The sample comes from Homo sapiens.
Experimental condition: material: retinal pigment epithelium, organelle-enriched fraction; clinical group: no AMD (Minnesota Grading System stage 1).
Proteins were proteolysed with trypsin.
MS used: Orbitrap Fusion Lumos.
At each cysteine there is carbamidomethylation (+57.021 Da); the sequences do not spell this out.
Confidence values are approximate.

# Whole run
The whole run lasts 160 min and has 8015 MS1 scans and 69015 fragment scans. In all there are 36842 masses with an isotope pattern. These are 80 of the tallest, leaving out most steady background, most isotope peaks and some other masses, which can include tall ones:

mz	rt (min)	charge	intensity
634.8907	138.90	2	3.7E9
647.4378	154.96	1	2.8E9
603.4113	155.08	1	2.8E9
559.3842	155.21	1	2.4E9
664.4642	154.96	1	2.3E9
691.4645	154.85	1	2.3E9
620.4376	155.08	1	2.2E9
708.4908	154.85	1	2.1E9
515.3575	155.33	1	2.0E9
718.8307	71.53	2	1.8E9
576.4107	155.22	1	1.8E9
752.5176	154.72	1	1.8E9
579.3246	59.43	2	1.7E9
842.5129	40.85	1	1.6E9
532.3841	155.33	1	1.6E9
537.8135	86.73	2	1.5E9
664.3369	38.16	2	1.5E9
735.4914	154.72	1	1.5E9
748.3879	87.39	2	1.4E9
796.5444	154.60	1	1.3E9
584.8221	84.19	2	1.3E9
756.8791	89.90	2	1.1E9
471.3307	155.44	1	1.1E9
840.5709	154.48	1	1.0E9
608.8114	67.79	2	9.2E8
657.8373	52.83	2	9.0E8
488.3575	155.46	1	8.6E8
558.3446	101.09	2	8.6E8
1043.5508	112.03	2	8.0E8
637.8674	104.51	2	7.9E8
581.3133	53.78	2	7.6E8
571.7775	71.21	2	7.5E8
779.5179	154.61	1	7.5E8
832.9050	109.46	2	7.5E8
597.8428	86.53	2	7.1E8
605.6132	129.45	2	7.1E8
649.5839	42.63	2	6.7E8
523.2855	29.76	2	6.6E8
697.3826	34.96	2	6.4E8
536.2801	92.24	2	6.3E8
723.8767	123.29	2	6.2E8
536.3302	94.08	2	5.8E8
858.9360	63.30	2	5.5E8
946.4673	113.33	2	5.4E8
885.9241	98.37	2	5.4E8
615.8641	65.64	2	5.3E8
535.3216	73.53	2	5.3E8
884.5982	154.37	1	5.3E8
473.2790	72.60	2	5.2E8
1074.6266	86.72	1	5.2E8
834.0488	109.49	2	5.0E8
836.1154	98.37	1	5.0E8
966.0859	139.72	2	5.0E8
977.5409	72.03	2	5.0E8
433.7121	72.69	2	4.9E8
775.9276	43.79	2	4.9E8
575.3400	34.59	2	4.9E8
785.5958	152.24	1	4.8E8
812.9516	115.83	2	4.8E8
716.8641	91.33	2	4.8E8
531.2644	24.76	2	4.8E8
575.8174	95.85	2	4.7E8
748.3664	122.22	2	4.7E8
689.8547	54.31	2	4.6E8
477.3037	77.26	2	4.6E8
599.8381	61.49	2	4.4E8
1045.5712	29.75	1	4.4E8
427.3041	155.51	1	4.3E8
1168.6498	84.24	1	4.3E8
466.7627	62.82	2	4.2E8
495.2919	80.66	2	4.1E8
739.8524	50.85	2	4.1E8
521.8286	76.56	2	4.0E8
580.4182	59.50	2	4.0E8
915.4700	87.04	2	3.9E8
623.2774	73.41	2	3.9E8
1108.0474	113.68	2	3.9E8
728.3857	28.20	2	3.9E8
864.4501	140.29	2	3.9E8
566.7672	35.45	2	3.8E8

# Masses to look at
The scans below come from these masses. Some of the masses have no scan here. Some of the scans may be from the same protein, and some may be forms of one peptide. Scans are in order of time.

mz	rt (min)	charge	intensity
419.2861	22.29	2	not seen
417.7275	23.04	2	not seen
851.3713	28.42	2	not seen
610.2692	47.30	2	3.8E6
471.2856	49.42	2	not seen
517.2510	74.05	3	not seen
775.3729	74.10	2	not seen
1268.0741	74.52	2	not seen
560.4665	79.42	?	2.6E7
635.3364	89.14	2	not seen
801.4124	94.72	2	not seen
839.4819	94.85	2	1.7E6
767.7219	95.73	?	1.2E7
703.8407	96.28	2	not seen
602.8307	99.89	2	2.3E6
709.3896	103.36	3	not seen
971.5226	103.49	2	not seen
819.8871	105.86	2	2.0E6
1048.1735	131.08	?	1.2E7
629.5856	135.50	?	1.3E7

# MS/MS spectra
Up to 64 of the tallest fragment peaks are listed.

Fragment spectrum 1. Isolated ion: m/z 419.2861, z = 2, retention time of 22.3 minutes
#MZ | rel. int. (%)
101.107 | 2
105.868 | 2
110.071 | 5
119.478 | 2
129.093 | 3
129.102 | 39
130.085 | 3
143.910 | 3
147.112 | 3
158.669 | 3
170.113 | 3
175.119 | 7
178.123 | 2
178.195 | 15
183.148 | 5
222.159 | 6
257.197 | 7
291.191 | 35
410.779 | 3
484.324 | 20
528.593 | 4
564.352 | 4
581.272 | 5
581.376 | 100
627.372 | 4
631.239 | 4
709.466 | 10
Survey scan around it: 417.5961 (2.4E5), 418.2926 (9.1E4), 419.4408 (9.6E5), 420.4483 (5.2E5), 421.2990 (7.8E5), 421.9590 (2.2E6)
Annotation:
581.376 → y5
291.191 → y5^2
484.324 → y4
709.466 → y6
175.119 → y1
257.197 → b2
564.352 → y5-NH3
101.107 → a1
Match: KKPPVIR - confident, 99%
Source protein: L-dopachrome tautomerase (DCT, P40126)

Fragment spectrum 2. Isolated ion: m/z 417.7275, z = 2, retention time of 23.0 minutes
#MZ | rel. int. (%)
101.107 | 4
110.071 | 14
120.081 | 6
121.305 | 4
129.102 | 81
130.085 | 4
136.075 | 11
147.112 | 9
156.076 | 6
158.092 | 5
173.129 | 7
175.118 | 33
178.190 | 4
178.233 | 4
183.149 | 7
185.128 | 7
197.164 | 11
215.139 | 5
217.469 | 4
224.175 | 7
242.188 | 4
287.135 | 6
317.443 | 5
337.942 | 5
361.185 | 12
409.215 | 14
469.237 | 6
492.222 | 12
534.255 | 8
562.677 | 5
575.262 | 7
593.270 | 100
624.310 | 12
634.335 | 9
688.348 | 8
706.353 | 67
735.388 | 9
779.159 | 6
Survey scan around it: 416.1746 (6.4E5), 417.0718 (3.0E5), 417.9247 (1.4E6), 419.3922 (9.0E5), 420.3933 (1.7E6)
Annotation:
593.270 → y5
706.353 → y6
175.118 → y1
409.215 → precursor-NH3^2
492.222 → y4
688.348 → y6-H2O
224.175 → b2-H2O
575.262 → y5-H2O
287.135 → y2-NH3
215.139 → internal LT
158.092 → y1-NH3
242.188 → b2
101.107 → a1
Match: KLTGMER - leaning, 80%

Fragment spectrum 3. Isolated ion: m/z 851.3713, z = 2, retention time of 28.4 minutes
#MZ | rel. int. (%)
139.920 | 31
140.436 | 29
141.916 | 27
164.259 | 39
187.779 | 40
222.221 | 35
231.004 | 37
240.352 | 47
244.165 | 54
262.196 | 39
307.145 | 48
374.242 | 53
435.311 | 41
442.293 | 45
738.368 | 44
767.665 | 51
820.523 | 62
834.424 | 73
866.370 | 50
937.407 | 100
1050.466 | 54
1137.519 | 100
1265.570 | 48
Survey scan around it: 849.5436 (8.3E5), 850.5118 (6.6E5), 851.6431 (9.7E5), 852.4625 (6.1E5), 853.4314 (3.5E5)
Annotation:
1137.519 → y10
937.407 → y8
866.370 → y7
307.145 → y2
Match: SSFDGASLASDKNDCK - fairly confident, 90%
Source protein: GRAM domain-containing protein 2B (GRAMD2B, Q96HH9)

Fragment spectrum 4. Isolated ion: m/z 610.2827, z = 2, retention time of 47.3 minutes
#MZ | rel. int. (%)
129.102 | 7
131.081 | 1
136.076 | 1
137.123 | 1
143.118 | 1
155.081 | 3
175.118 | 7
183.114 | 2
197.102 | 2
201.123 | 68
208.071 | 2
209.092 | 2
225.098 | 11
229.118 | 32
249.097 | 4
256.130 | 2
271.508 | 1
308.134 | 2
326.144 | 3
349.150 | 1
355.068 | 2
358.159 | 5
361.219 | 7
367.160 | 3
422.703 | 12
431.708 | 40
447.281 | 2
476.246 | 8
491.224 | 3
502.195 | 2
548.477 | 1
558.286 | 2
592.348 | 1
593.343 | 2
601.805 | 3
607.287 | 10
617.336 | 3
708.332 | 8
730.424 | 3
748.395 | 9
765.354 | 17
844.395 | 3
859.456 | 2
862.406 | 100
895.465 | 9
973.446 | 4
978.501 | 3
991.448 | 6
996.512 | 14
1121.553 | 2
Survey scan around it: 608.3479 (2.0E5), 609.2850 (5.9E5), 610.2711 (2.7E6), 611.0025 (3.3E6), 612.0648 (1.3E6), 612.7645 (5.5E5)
Annotation:
862.406 → y8
201.123 → a2
431.708 → y8^2
229.118 → b2
765.354 → y7
422.703 → y8-H2O^2
607.287 → y5
476.246 → y4
708.332 → y6
361.219 → y3
175.118 → y1
991.448 → y9
358.159 → b3
973.446 → y9-H2O
155.081 → internal PG
844.395 → y8-H2O
256.130 → internal PGT
502.195 → internal PGTMD
Match: DLEPGTMDSVR - confident, 99%
Source protein: Tubulin beta-4B chain (TUBB4B, P68371) (or a close relative)

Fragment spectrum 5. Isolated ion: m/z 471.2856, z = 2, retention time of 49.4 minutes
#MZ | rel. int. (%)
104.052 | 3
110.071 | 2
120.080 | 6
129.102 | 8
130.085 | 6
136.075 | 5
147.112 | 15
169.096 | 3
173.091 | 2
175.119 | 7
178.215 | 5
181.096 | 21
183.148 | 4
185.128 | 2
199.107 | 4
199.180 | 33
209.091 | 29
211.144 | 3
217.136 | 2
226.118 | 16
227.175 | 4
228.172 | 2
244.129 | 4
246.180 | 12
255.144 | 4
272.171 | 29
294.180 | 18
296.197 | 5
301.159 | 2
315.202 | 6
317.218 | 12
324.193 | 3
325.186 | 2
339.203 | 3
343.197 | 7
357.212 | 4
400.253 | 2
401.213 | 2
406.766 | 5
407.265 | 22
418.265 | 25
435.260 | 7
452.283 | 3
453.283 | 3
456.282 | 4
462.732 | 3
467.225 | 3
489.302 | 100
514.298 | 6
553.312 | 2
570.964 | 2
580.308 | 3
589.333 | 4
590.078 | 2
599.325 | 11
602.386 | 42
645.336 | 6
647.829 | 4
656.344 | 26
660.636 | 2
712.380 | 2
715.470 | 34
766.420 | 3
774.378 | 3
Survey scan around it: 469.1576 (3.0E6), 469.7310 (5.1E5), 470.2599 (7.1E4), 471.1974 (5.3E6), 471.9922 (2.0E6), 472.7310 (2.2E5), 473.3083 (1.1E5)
Annotation:
489.302 → y5
602.386 → y6
715.470 → y7
199.180 → internal LI-CO
209.091 → b2-H2O
418.265 → y4
226.118 → internal ATA-H2O
147.112 → y1
246.180 → y2
317.218 → y3
129.102 → y1-H2O
435.260 → b4-H2O
343.197 → internal ATAV
130.085 → y1-NH3
406.766 → y8^2
227.175 → internal LI
199.107 → a2
183.148 → internal PL-CO
357.212 → internal IATA
244.129 → internal ATA
211.144 → internal PL
173.091 → internal AT
228.172 → y2-H2O
185.128 → internal IA
400.253 → y4-H2O
Match: EPLIATAVK - confident, 99%
Source protein: Peroxisomal membrane protein PEX14 (PEX14, O75381)
Looks chimeric with: VNGRPLEMIEPR [z=3] - y1 175.119, y2 272.171, y3 401.213, y4 514.298, y5 645.336, b7 766.420, y6 774.378

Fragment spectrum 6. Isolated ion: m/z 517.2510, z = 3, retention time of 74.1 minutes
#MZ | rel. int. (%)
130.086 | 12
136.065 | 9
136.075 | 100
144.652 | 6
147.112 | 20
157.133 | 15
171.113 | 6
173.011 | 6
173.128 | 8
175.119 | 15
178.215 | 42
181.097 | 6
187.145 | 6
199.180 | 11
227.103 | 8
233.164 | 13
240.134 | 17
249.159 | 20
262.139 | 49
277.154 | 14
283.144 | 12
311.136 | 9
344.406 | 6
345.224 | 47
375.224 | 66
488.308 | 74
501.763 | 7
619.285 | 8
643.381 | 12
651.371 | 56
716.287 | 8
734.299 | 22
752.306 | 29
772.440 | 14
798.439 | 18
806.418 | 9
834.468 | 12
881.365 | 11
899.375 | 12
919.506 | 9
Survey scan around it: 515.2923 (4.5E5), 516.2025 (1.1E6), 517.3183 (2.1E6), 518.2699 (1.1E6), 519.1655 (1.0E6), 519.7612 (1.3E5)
Annotation:
136.075 → Imm-Y
488.308 → y4
375.224 → y3
651.371 → y5
262.139 → y2
752.306 → b6
734.299 → b6-H2O
147.112 → y1
249.159 → internal YI-CO
798.439 → y6
240.134 → b2-H2O
277.154 → internal YI
130.086 → y1-NH3
283.144 → internal FY-CO
899.375 → b7
881.365 → b7-H2O
311.136 → internal FY
Match: EKYDTDFYILDK - confident, 99%
Source protein: Aspartate--tRNA ligase, cytoplasmic (DARS1, P14868)

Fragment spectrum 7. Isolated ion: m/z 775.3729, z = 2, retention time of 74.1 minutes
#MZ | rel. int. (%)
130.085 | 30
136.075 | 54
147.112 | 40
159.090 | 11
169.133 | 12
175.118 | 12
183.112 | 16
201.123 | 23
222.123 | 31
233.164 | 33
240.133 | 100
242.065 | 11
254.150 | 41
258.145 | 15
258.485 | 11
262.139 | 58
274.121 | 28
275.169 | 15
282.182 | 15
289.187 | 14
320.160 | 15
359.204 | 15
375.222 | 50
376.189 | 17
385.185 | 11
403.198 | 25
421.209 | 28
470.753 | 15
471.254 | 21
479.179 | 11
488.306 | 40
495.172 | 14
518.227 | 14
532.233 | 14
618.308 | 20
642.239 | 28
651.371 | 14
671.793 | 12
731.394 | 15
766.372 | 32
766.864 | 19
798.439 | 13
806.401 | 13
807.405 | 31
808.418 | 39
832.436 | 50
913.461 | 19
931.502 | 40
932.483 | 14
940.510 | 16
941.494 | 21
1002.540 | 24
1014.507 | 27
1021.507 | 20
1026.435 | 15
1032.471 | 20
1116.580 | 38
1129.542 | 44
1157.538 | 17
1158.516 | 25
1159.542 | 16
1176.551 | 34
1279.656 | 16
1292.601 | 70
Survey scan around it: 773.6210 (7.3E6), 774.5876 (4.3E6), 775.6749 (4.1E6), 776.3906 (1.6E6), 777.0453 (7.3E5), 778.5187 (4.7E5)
The same neutral mass as scan 6, at another charge and at about the same time. Shared peaks include scan 6's y1, y2, y3, y4, y5 and y6.
Annotation:
240.133 → b2-H2O
1292.601 → y10
262.139 → y2
136.075 → Imm-Y
375.222 → y3
1129.542 → y9
147.112 → y1
488.306 → y4
766.372 → precursor-H2O^2
130.085 → y1-NH3
421.209 → b3
1014.507 → y8
403.198 → b3-H2O
766.864 → precursor-NH3^2
913.461 → y7
258.145 → b2
495.172 → internal YDTD
651.371 → y5
518.227 → b4-H2O
798.439 → y6
479.179 → internal DTDF
Match: EKYDTDFYILDK - confident, 99%
Source protein: Aspartate--tRNA ligase, cytoplasmic (DARS1, P14868)

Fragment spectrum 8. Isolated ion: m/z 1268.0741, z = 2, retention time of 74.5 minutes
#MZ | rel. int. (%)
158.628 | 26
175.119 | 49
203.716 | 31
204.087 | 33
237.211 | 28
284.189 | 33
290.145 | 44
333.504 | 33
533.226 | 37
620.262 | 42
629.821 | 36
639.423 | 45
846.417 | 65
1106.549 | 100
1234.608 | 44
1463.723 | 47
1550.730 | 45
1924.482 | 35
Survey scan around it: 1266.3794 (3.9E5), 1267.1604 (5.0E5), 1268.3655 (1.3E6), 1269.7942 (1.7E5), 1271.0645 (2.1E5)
Annotation:
1106.549 → y10
846.417 → y8
175.119 → y1
1463.723 → y14
1550.730 → y15
290.145 → y2
620.262 → y6
533.226 → y5
Match: GVNCIDYYSGGDKPYLISGADDR - fairly confident, 90%
Source protein: Coatomer subunit beta' (COPB2, P35606)

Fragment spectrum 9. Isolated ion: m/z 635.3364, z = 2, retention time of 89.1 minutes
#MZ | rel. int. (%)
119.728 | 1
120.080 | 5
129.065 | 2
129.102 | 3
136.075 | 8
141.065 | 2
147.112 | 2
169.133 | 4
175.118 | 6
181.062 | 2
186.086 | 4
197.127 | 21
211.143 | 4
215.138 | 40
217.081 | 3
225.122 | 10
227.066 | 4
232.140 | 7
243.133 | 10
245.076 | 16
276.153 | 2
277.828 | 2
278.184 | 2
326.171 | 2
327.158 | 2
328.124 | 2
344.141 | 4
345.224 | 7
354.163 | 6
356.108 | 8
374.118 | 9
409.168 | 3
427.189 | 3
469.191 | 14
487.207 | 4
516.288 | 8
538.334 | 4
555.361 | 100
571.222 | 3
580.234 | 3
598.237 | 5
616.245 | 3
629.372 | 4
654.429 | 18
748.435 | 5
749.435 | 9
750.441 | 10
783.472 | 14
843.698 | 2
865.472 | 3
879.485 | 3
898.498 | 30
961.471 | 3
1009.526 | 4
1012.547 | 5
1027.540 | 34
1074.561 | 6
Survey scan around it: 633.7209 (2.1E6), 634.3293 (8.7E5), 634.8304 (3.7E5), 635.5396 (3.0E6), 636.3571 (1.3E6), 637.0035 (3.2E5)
Annotation:
555.361 → y5
215.138 → a2
1027.540 → y9
898.498 → y8
197.127 → internal VP
654.429 → y6
245.076 → internal ED
469.191 → b4-H2O
783.472 → y7
225.122 → b2-H2O
243.133 → b2
374.118 → internal EDE
356.108 → internal EDE-H2O
232.140 → y2
345.224 → y3
175.118 → y1
354.163 → b3-H2O
598.237 → b5-H2O
1009.526 → y9-H2O
227.066 → internal ED-H2O
169.133 → internal VP-CO
538.334 → y5-NH3
487.207 → b4
211.143 → internal PI
616.245 → b5
217.081 → internal ED-CO
278.184 → y5^2
326.171 → internal EVP
Match: ELEDEVPILGR - confident, 99%
Source protein: Transport and Golgi organization protein 1 homolog (MIA3, Q5JRA6)

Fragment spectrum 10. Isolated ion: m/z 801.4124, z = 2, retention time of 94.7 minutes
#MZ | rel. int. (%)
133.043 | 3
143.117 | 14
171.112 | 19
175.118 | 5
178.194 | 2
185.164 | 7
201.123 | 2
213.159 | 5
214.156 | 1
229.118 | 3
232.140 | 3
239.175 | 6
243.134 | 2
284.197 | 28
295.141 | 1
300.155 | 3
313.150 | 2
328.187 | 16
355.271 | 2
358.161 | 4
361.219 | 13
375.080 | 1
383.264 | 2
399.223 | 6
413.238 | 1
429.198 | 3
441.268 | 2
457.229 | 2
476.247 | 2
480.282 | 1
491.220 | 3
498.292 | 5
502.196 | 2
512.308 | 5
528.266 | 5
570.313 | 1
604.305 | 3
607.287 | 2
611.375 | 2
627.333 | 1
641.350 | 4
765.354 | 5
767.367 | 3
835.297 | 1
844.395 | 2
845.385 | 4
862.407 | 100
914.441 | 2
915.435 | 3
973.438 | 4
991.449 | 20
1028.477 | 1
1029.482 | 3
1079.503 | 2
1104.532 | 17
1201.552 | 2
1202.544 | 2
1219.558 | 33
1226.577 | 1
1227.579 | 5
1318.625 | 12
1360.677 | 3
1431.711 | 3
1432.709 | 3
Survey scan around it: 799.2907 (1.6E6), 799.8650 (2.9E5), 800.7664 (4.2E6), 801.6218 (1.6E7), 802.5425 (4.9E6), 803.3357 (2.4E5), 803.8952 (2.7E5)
Relative to scan 4, this peptide measures about 382.26 Da heavier. Shared peaks include scan 4's y1, y3, y4, y5, y7, y8 and y9. Moved by the same mass: scan 4's b2 to 611.375 (b6 here).
Annotation:
862.407 → y8
1219.558 → y11
284.197 → b3
991.449 → y9
171.112 → b2
1104.532 → y10
328.187 → internal LVD
143.117 → a2
361.219 → y3
1318.625 → y12
185.164 → internal VL-CO
213.159 → internal VL
765.354 → y7
175.118 → y1
498.292 → b5
973.438 → y9-H2O
845.385 → y8-NH3
358.161 → internal DLE
1432.709 → y13 iso1
1431.711 → y13
229.118 → internal DL
201.123 → internal DL-CO
243.134 → internal LE
383.264 → b4
457.229 → internal VDLE
844.395 → y8-H2O
355.271 → a4
502.196 → internal PGTMD
607.287 → y5
1201.552 → y11-H2O
441.268 → internal LVDL
611.375 → b6
476.247 → y4
480.282 → b5-H2O
Match: AVLVDLEPGTMDSVR - confident, 99%
Source protein: Tubulin beta-4B chain (TUBB4B, P68371) (or a close relative)

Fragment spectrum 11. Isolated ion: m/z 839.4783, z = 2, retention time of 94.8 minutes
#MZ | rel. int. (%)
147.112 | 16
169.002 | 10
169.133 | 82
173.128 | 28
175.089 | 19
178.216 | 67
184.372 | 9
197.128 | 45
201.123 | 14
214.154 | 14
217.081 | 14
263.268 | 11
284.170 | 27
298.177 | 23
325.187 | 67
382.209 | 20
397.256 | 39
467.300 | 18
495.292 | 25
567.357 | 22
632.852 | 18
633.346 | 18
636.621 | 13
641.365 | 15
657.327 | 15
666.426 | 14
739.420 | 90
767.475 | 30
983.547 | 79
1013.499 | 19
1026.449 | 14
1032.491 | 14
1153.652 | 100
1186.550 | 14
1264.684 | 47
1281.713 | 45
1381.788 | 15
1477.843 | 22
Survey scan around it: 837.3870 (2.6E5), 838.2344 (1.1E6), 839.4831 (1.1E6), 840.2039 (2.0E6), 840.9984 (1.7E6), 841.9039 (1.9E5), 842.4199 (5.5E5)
Annotation:
1153.652 → y11
739.420 → y14^2
169.133 → internal PV-CO
983.547 → y9
325.187 → internal PVQ
1264.684 → b13-NH3
197.128 → internal PV
1281.713 → b13
397.256 → y3
767.475 → y7
173.128 → a2
284.170 → y2
495.292 → internal PVQGL
298.177 → b3
1477.843 → y14
567.357 → y5
382.209 → internal PVQG
632.852 → y12-NH3^2
147.112 → y1
641.365 → y12^2
217.081 → internal SE
201.123 → b2
666.426 → y6
Match: SLPVQGLSETVGILHK - confident, 99%
Source protein: GRAM domain-containing protein 2B (GRAMD2B, Q96HH9)

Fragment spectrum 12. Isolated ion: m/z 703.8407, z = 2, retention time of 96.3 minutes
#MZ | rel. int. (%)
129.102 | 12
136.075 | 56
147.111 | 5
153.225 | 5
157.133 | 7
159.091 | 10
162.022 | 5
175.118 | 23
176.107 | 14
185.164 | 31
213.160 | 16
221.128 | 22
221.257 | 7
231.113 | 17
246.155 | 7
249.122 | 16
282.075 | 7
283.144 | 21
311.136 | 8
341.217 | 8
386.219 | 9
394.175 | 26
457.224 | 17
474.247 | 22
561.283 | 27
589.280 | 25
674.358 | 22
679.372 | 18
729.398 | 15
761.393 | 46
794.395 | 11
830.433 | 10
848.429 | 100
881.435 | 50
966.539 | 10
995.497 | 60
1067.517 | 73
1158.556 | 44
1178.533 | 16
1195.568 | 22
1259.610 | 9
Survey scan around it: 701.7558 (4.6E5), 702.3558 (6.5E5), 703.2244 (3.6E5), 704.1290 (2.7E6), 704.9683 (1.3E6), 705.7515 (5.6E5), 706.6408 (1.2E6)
Annotation:
848.429 → y8
995.497 → y9
136.075 → Imm-Y
761.393 → y7
1158.556 → y10
561.283 → y5
394.175 → b3-H2O
175.118 → y1
221.128 → a2
674.358 → y6
474.247 → y4
283.144 → internal YF-CO
231.113 → b2-H2O
457.224 → y4-NH3
249.122 → b2
1259.610 → y11
311.136 → internal YF
246.155 → y2
Match: FTYFSSLSPMAR - confident, 99%
Source protein: Uncharacterized protein C1orf198 (C1orf198, Q9H425)
Looks chimeric with: VLQWSDYEIVR [z=2] - b2 213.160, b3 341.217, y5 679.372, y7 881.435, y8 1067.517, y9 1195.568

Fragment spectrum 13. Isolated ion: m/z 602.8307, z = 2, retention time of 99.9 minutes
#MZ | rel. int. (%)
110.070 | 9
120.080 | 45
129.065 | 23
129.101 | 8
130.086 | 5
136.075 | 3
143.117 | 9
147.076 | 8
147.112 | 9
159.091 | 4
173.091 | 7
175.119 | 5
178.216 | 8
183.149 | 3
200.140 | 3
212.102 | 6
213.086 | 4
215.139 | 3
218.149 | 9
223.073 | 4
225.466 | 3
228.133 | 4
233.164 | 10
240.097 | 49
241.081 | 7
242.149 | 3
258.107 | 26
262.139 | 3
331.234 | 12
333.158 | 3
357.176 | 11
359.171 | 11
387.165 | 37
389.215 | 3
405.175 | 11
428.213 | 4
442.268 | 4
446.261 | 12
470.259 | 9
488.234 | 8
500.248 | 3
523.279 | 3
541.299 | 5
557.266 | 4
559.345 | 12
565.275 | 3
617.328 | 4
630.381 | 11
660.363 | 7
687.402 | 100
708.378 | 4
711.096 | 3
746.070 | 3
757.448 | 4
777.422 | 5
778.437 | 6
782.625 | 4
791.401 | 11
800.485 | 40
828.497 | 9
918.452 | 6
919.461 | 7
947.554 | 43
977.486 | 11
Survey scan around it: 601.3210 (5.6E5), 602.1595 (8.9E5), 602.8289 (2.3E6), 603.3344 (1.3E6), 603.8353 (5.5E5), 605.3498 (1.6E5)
Annotation:
687.402 → y7
240.097 → b2-H2O
120.080 → Imm-F
947.554 → y9
800.485 → y8
387.165 → b3-H2O
258.107 → b2
129.065 → internal GA
331.234 → y3
446.261 → y4
559.345 → y5
405.175 → b3
357.176 → internal GALD
630.381 → y6
218.149 → y2
147.112 → y1
129.101 → y1-H2O
241.081 → b2-NH3
130.086 → y1-NH3
557.266 → b5-H2O
389.215 → internal QFL
242.149 → internal LGA
500.248 → b4-H2O
200.140 → y2-H2O
Match: EQFLGALDLAK - confident, 99%
Source protein: L-dopachrome tautomerase (DCT, P40126)

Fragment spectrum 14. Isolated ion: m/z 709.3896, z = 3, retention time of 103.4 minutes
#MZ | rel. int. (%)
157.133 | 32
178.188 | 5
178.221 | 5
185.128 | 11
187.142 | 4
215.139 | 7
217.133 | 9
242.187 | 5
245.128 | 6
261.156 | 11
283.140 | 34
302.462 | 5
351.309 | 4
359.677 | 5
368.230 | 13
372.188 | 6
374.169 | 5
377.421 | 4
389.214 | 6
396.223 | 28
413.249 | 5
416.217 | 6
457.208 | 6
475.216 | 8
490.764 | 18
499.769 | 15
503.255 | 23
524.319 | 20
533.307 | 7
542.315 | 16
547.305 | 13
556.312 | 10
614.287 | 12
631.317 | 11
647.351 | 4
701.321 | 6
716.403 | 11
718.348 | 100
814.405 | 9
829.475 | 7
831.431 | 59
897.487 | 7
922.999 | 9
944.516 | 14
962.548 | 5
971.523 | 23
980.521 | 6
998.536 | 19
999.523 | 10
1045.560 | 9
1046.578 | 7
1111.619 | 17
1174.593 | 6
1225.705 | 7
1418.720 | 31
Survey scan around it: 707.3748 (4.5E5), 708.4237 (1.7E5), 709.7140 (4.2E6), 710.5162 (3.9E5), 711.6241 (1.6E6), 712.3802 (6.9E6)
Annotation:
718.348 → y7
831.431 → y8
283.140 → internal PGQ
157.133 → a2
1418.720 → y13
396.223 → internal LPGQ
971.523 → y18^2
503.255 → y5
524.319 → internal PGQLK
944.516 → y9
614.287 → y6-NH3
261.156 → y3
631.317 → y6
185.128 → b2
1045.560 → y10
922.999 → y17^2
217.133 → internal PF-CO
814.405 → y8-NH3
475.216 → internal PFET
215.139 → internal TL
1174.593 → y11
389.214 → y4
701.321 → y7-NH3
245.128 → internal PF
372.188 → y4-NH3
416.217 → y8^2
359.677 → y7^2
242.187 → internal LK
374.169 → internal PFE
187.142 → internal TL-CO
Match: ALPGQLKPFETLLSQNQGGK - confident, 99%
Source protein: Glutathione S-transferase P (GSTP1, P09211)

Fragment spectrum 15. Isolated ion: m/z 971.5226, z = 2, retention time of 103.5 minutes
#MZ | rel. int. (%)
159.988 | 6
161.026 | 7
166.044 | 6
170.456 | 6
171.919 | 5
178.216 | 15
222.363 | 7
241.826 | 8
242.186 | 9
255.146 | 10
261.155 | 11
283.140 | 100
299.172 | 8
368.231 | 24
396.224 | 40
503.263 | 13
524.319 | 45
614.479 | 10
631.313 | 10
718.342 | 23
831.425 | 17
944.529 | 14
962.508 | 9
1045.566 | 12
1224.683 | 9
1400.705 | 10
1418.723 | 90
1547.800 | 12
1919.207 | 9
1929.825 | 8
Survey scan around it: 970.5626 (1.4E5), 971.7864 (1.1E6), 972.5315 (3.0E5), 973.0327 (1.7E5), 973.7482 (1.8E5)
Relative to scan 14, this peptide measures about 184.12 Da lighter. Recurring here: scan 14's y3, y5, y6, y7, y8, y9, y10 and y13.
Annotation:
283.140 → b3
1418.723 → y13
524.319 → b5
396.224 → b4
368.231 → a4
718.342 → y7
831.425 → y8
944.529 → y9
503.263 → y5
1045.566 → y10
261.155 → y3
631.313 → y6
255.146 → a3
1400.705 → y13-H2O
242.186 → internal LK
962.508 → precursor-H2O^2
1224.683 → b11
299.172 → internal GQL
Match: PGQLKPFETLLSQNQGGK - confident, 99%
Source protein: Glutathione S-transferase P (GSTP1, P09211)

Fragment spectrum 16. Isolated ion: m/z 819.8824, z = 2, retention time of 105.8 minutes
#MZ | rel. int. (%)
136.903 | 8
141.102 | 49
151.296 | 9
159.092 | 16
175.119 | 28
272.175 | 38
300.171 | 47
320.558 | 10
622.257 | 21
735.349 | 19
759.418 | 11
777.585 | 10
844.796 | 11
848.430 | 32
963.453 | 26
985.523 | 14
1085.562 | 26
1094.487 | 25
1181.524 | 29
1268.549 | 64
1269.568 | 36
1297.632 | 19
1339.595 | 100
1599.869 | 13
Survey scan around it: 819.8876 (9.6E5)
Annotation:
1339.595 → y12
1268.549 → y11
300.171 → b2
272.175 → a2
848.430 → y7
1181.524 → y10
175.119 → y1
963.453 → y8
1094.487 → y9
622.257 → y5
735.349 → y6
159.092 → Imm-W
Match: IWASSMDLLCTADR - confident, 99%
Source protein: Tyrosine-protein phosphatase non-receptor type 13 (PTPN13, Q12923)

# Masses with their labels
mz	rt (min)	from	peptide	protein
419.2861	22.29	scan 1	KKPPVIR	DCT
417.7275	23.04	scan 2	KLTGMER (uncertain)	-
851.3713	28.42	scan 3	SSFDGASLASDKNDCK	GRAMD2B
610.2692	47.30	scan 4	DLEPGTMDSVR	TUBB4B (or a close relative)
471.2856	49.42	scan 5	EPLIATAVK	PEX14
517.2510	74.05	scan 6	EKYDTDFYILDK	DARS1
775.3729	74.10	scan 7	EKYDTDFYILDK	DARS1
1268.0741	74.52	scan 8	GVNCIDYYSGGDKPYLISGADDR	COPB2
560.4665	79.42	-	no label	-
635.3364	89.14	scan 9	ELEDEVPILGR	MIA3
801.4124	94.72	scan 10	AVLVDLEPGTMDSVR	TUBB4B (or a close relative)
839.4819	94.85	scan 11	SLPVQGLSETVGILHK	GRAMD2B
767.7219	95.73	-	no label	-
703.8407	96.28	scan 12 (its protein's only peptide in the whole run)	FTYFSSLSPMAR	C1orf198 (rests on one peptide)
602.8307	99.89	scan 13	EQFLGALDLAK	DCT
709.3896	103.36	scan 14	ALPGQLKPFETLLSQNQGGK	GSTP1
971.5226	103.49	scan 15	PGQLKPFETLLSQNQGGK	GSTP1
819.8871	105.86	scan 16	IWASSMDLLCTADR	PTPN13
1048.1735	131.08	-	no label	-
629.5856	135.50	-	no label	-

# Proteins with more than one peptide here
- Scans 1 and 13: 2 peptides of L-dopachrome tautomerase (DCT, P40126). These scans cover residues 121-127 and 139-149 of its 519 residues.
- Scans 3 and 11: 2 peptides of GRAM domain-containing protein 2B (GRAMD2B, Q96HH9). These scans cover residues 71-86 and 319-334 of its 432 residues.
- Scans 4 and 10: 2 peptides of Tubulin beta-4B chain (TUBB4B, P68371). These scans cover residues 63-77 of its 445 residues. Each could also come from a close relative.
- Scans 14 and 15: 2 peptides of Glutathione S-transferase P (GSTP1, P09211). These scans cover residues 122-141 of its 210 residues.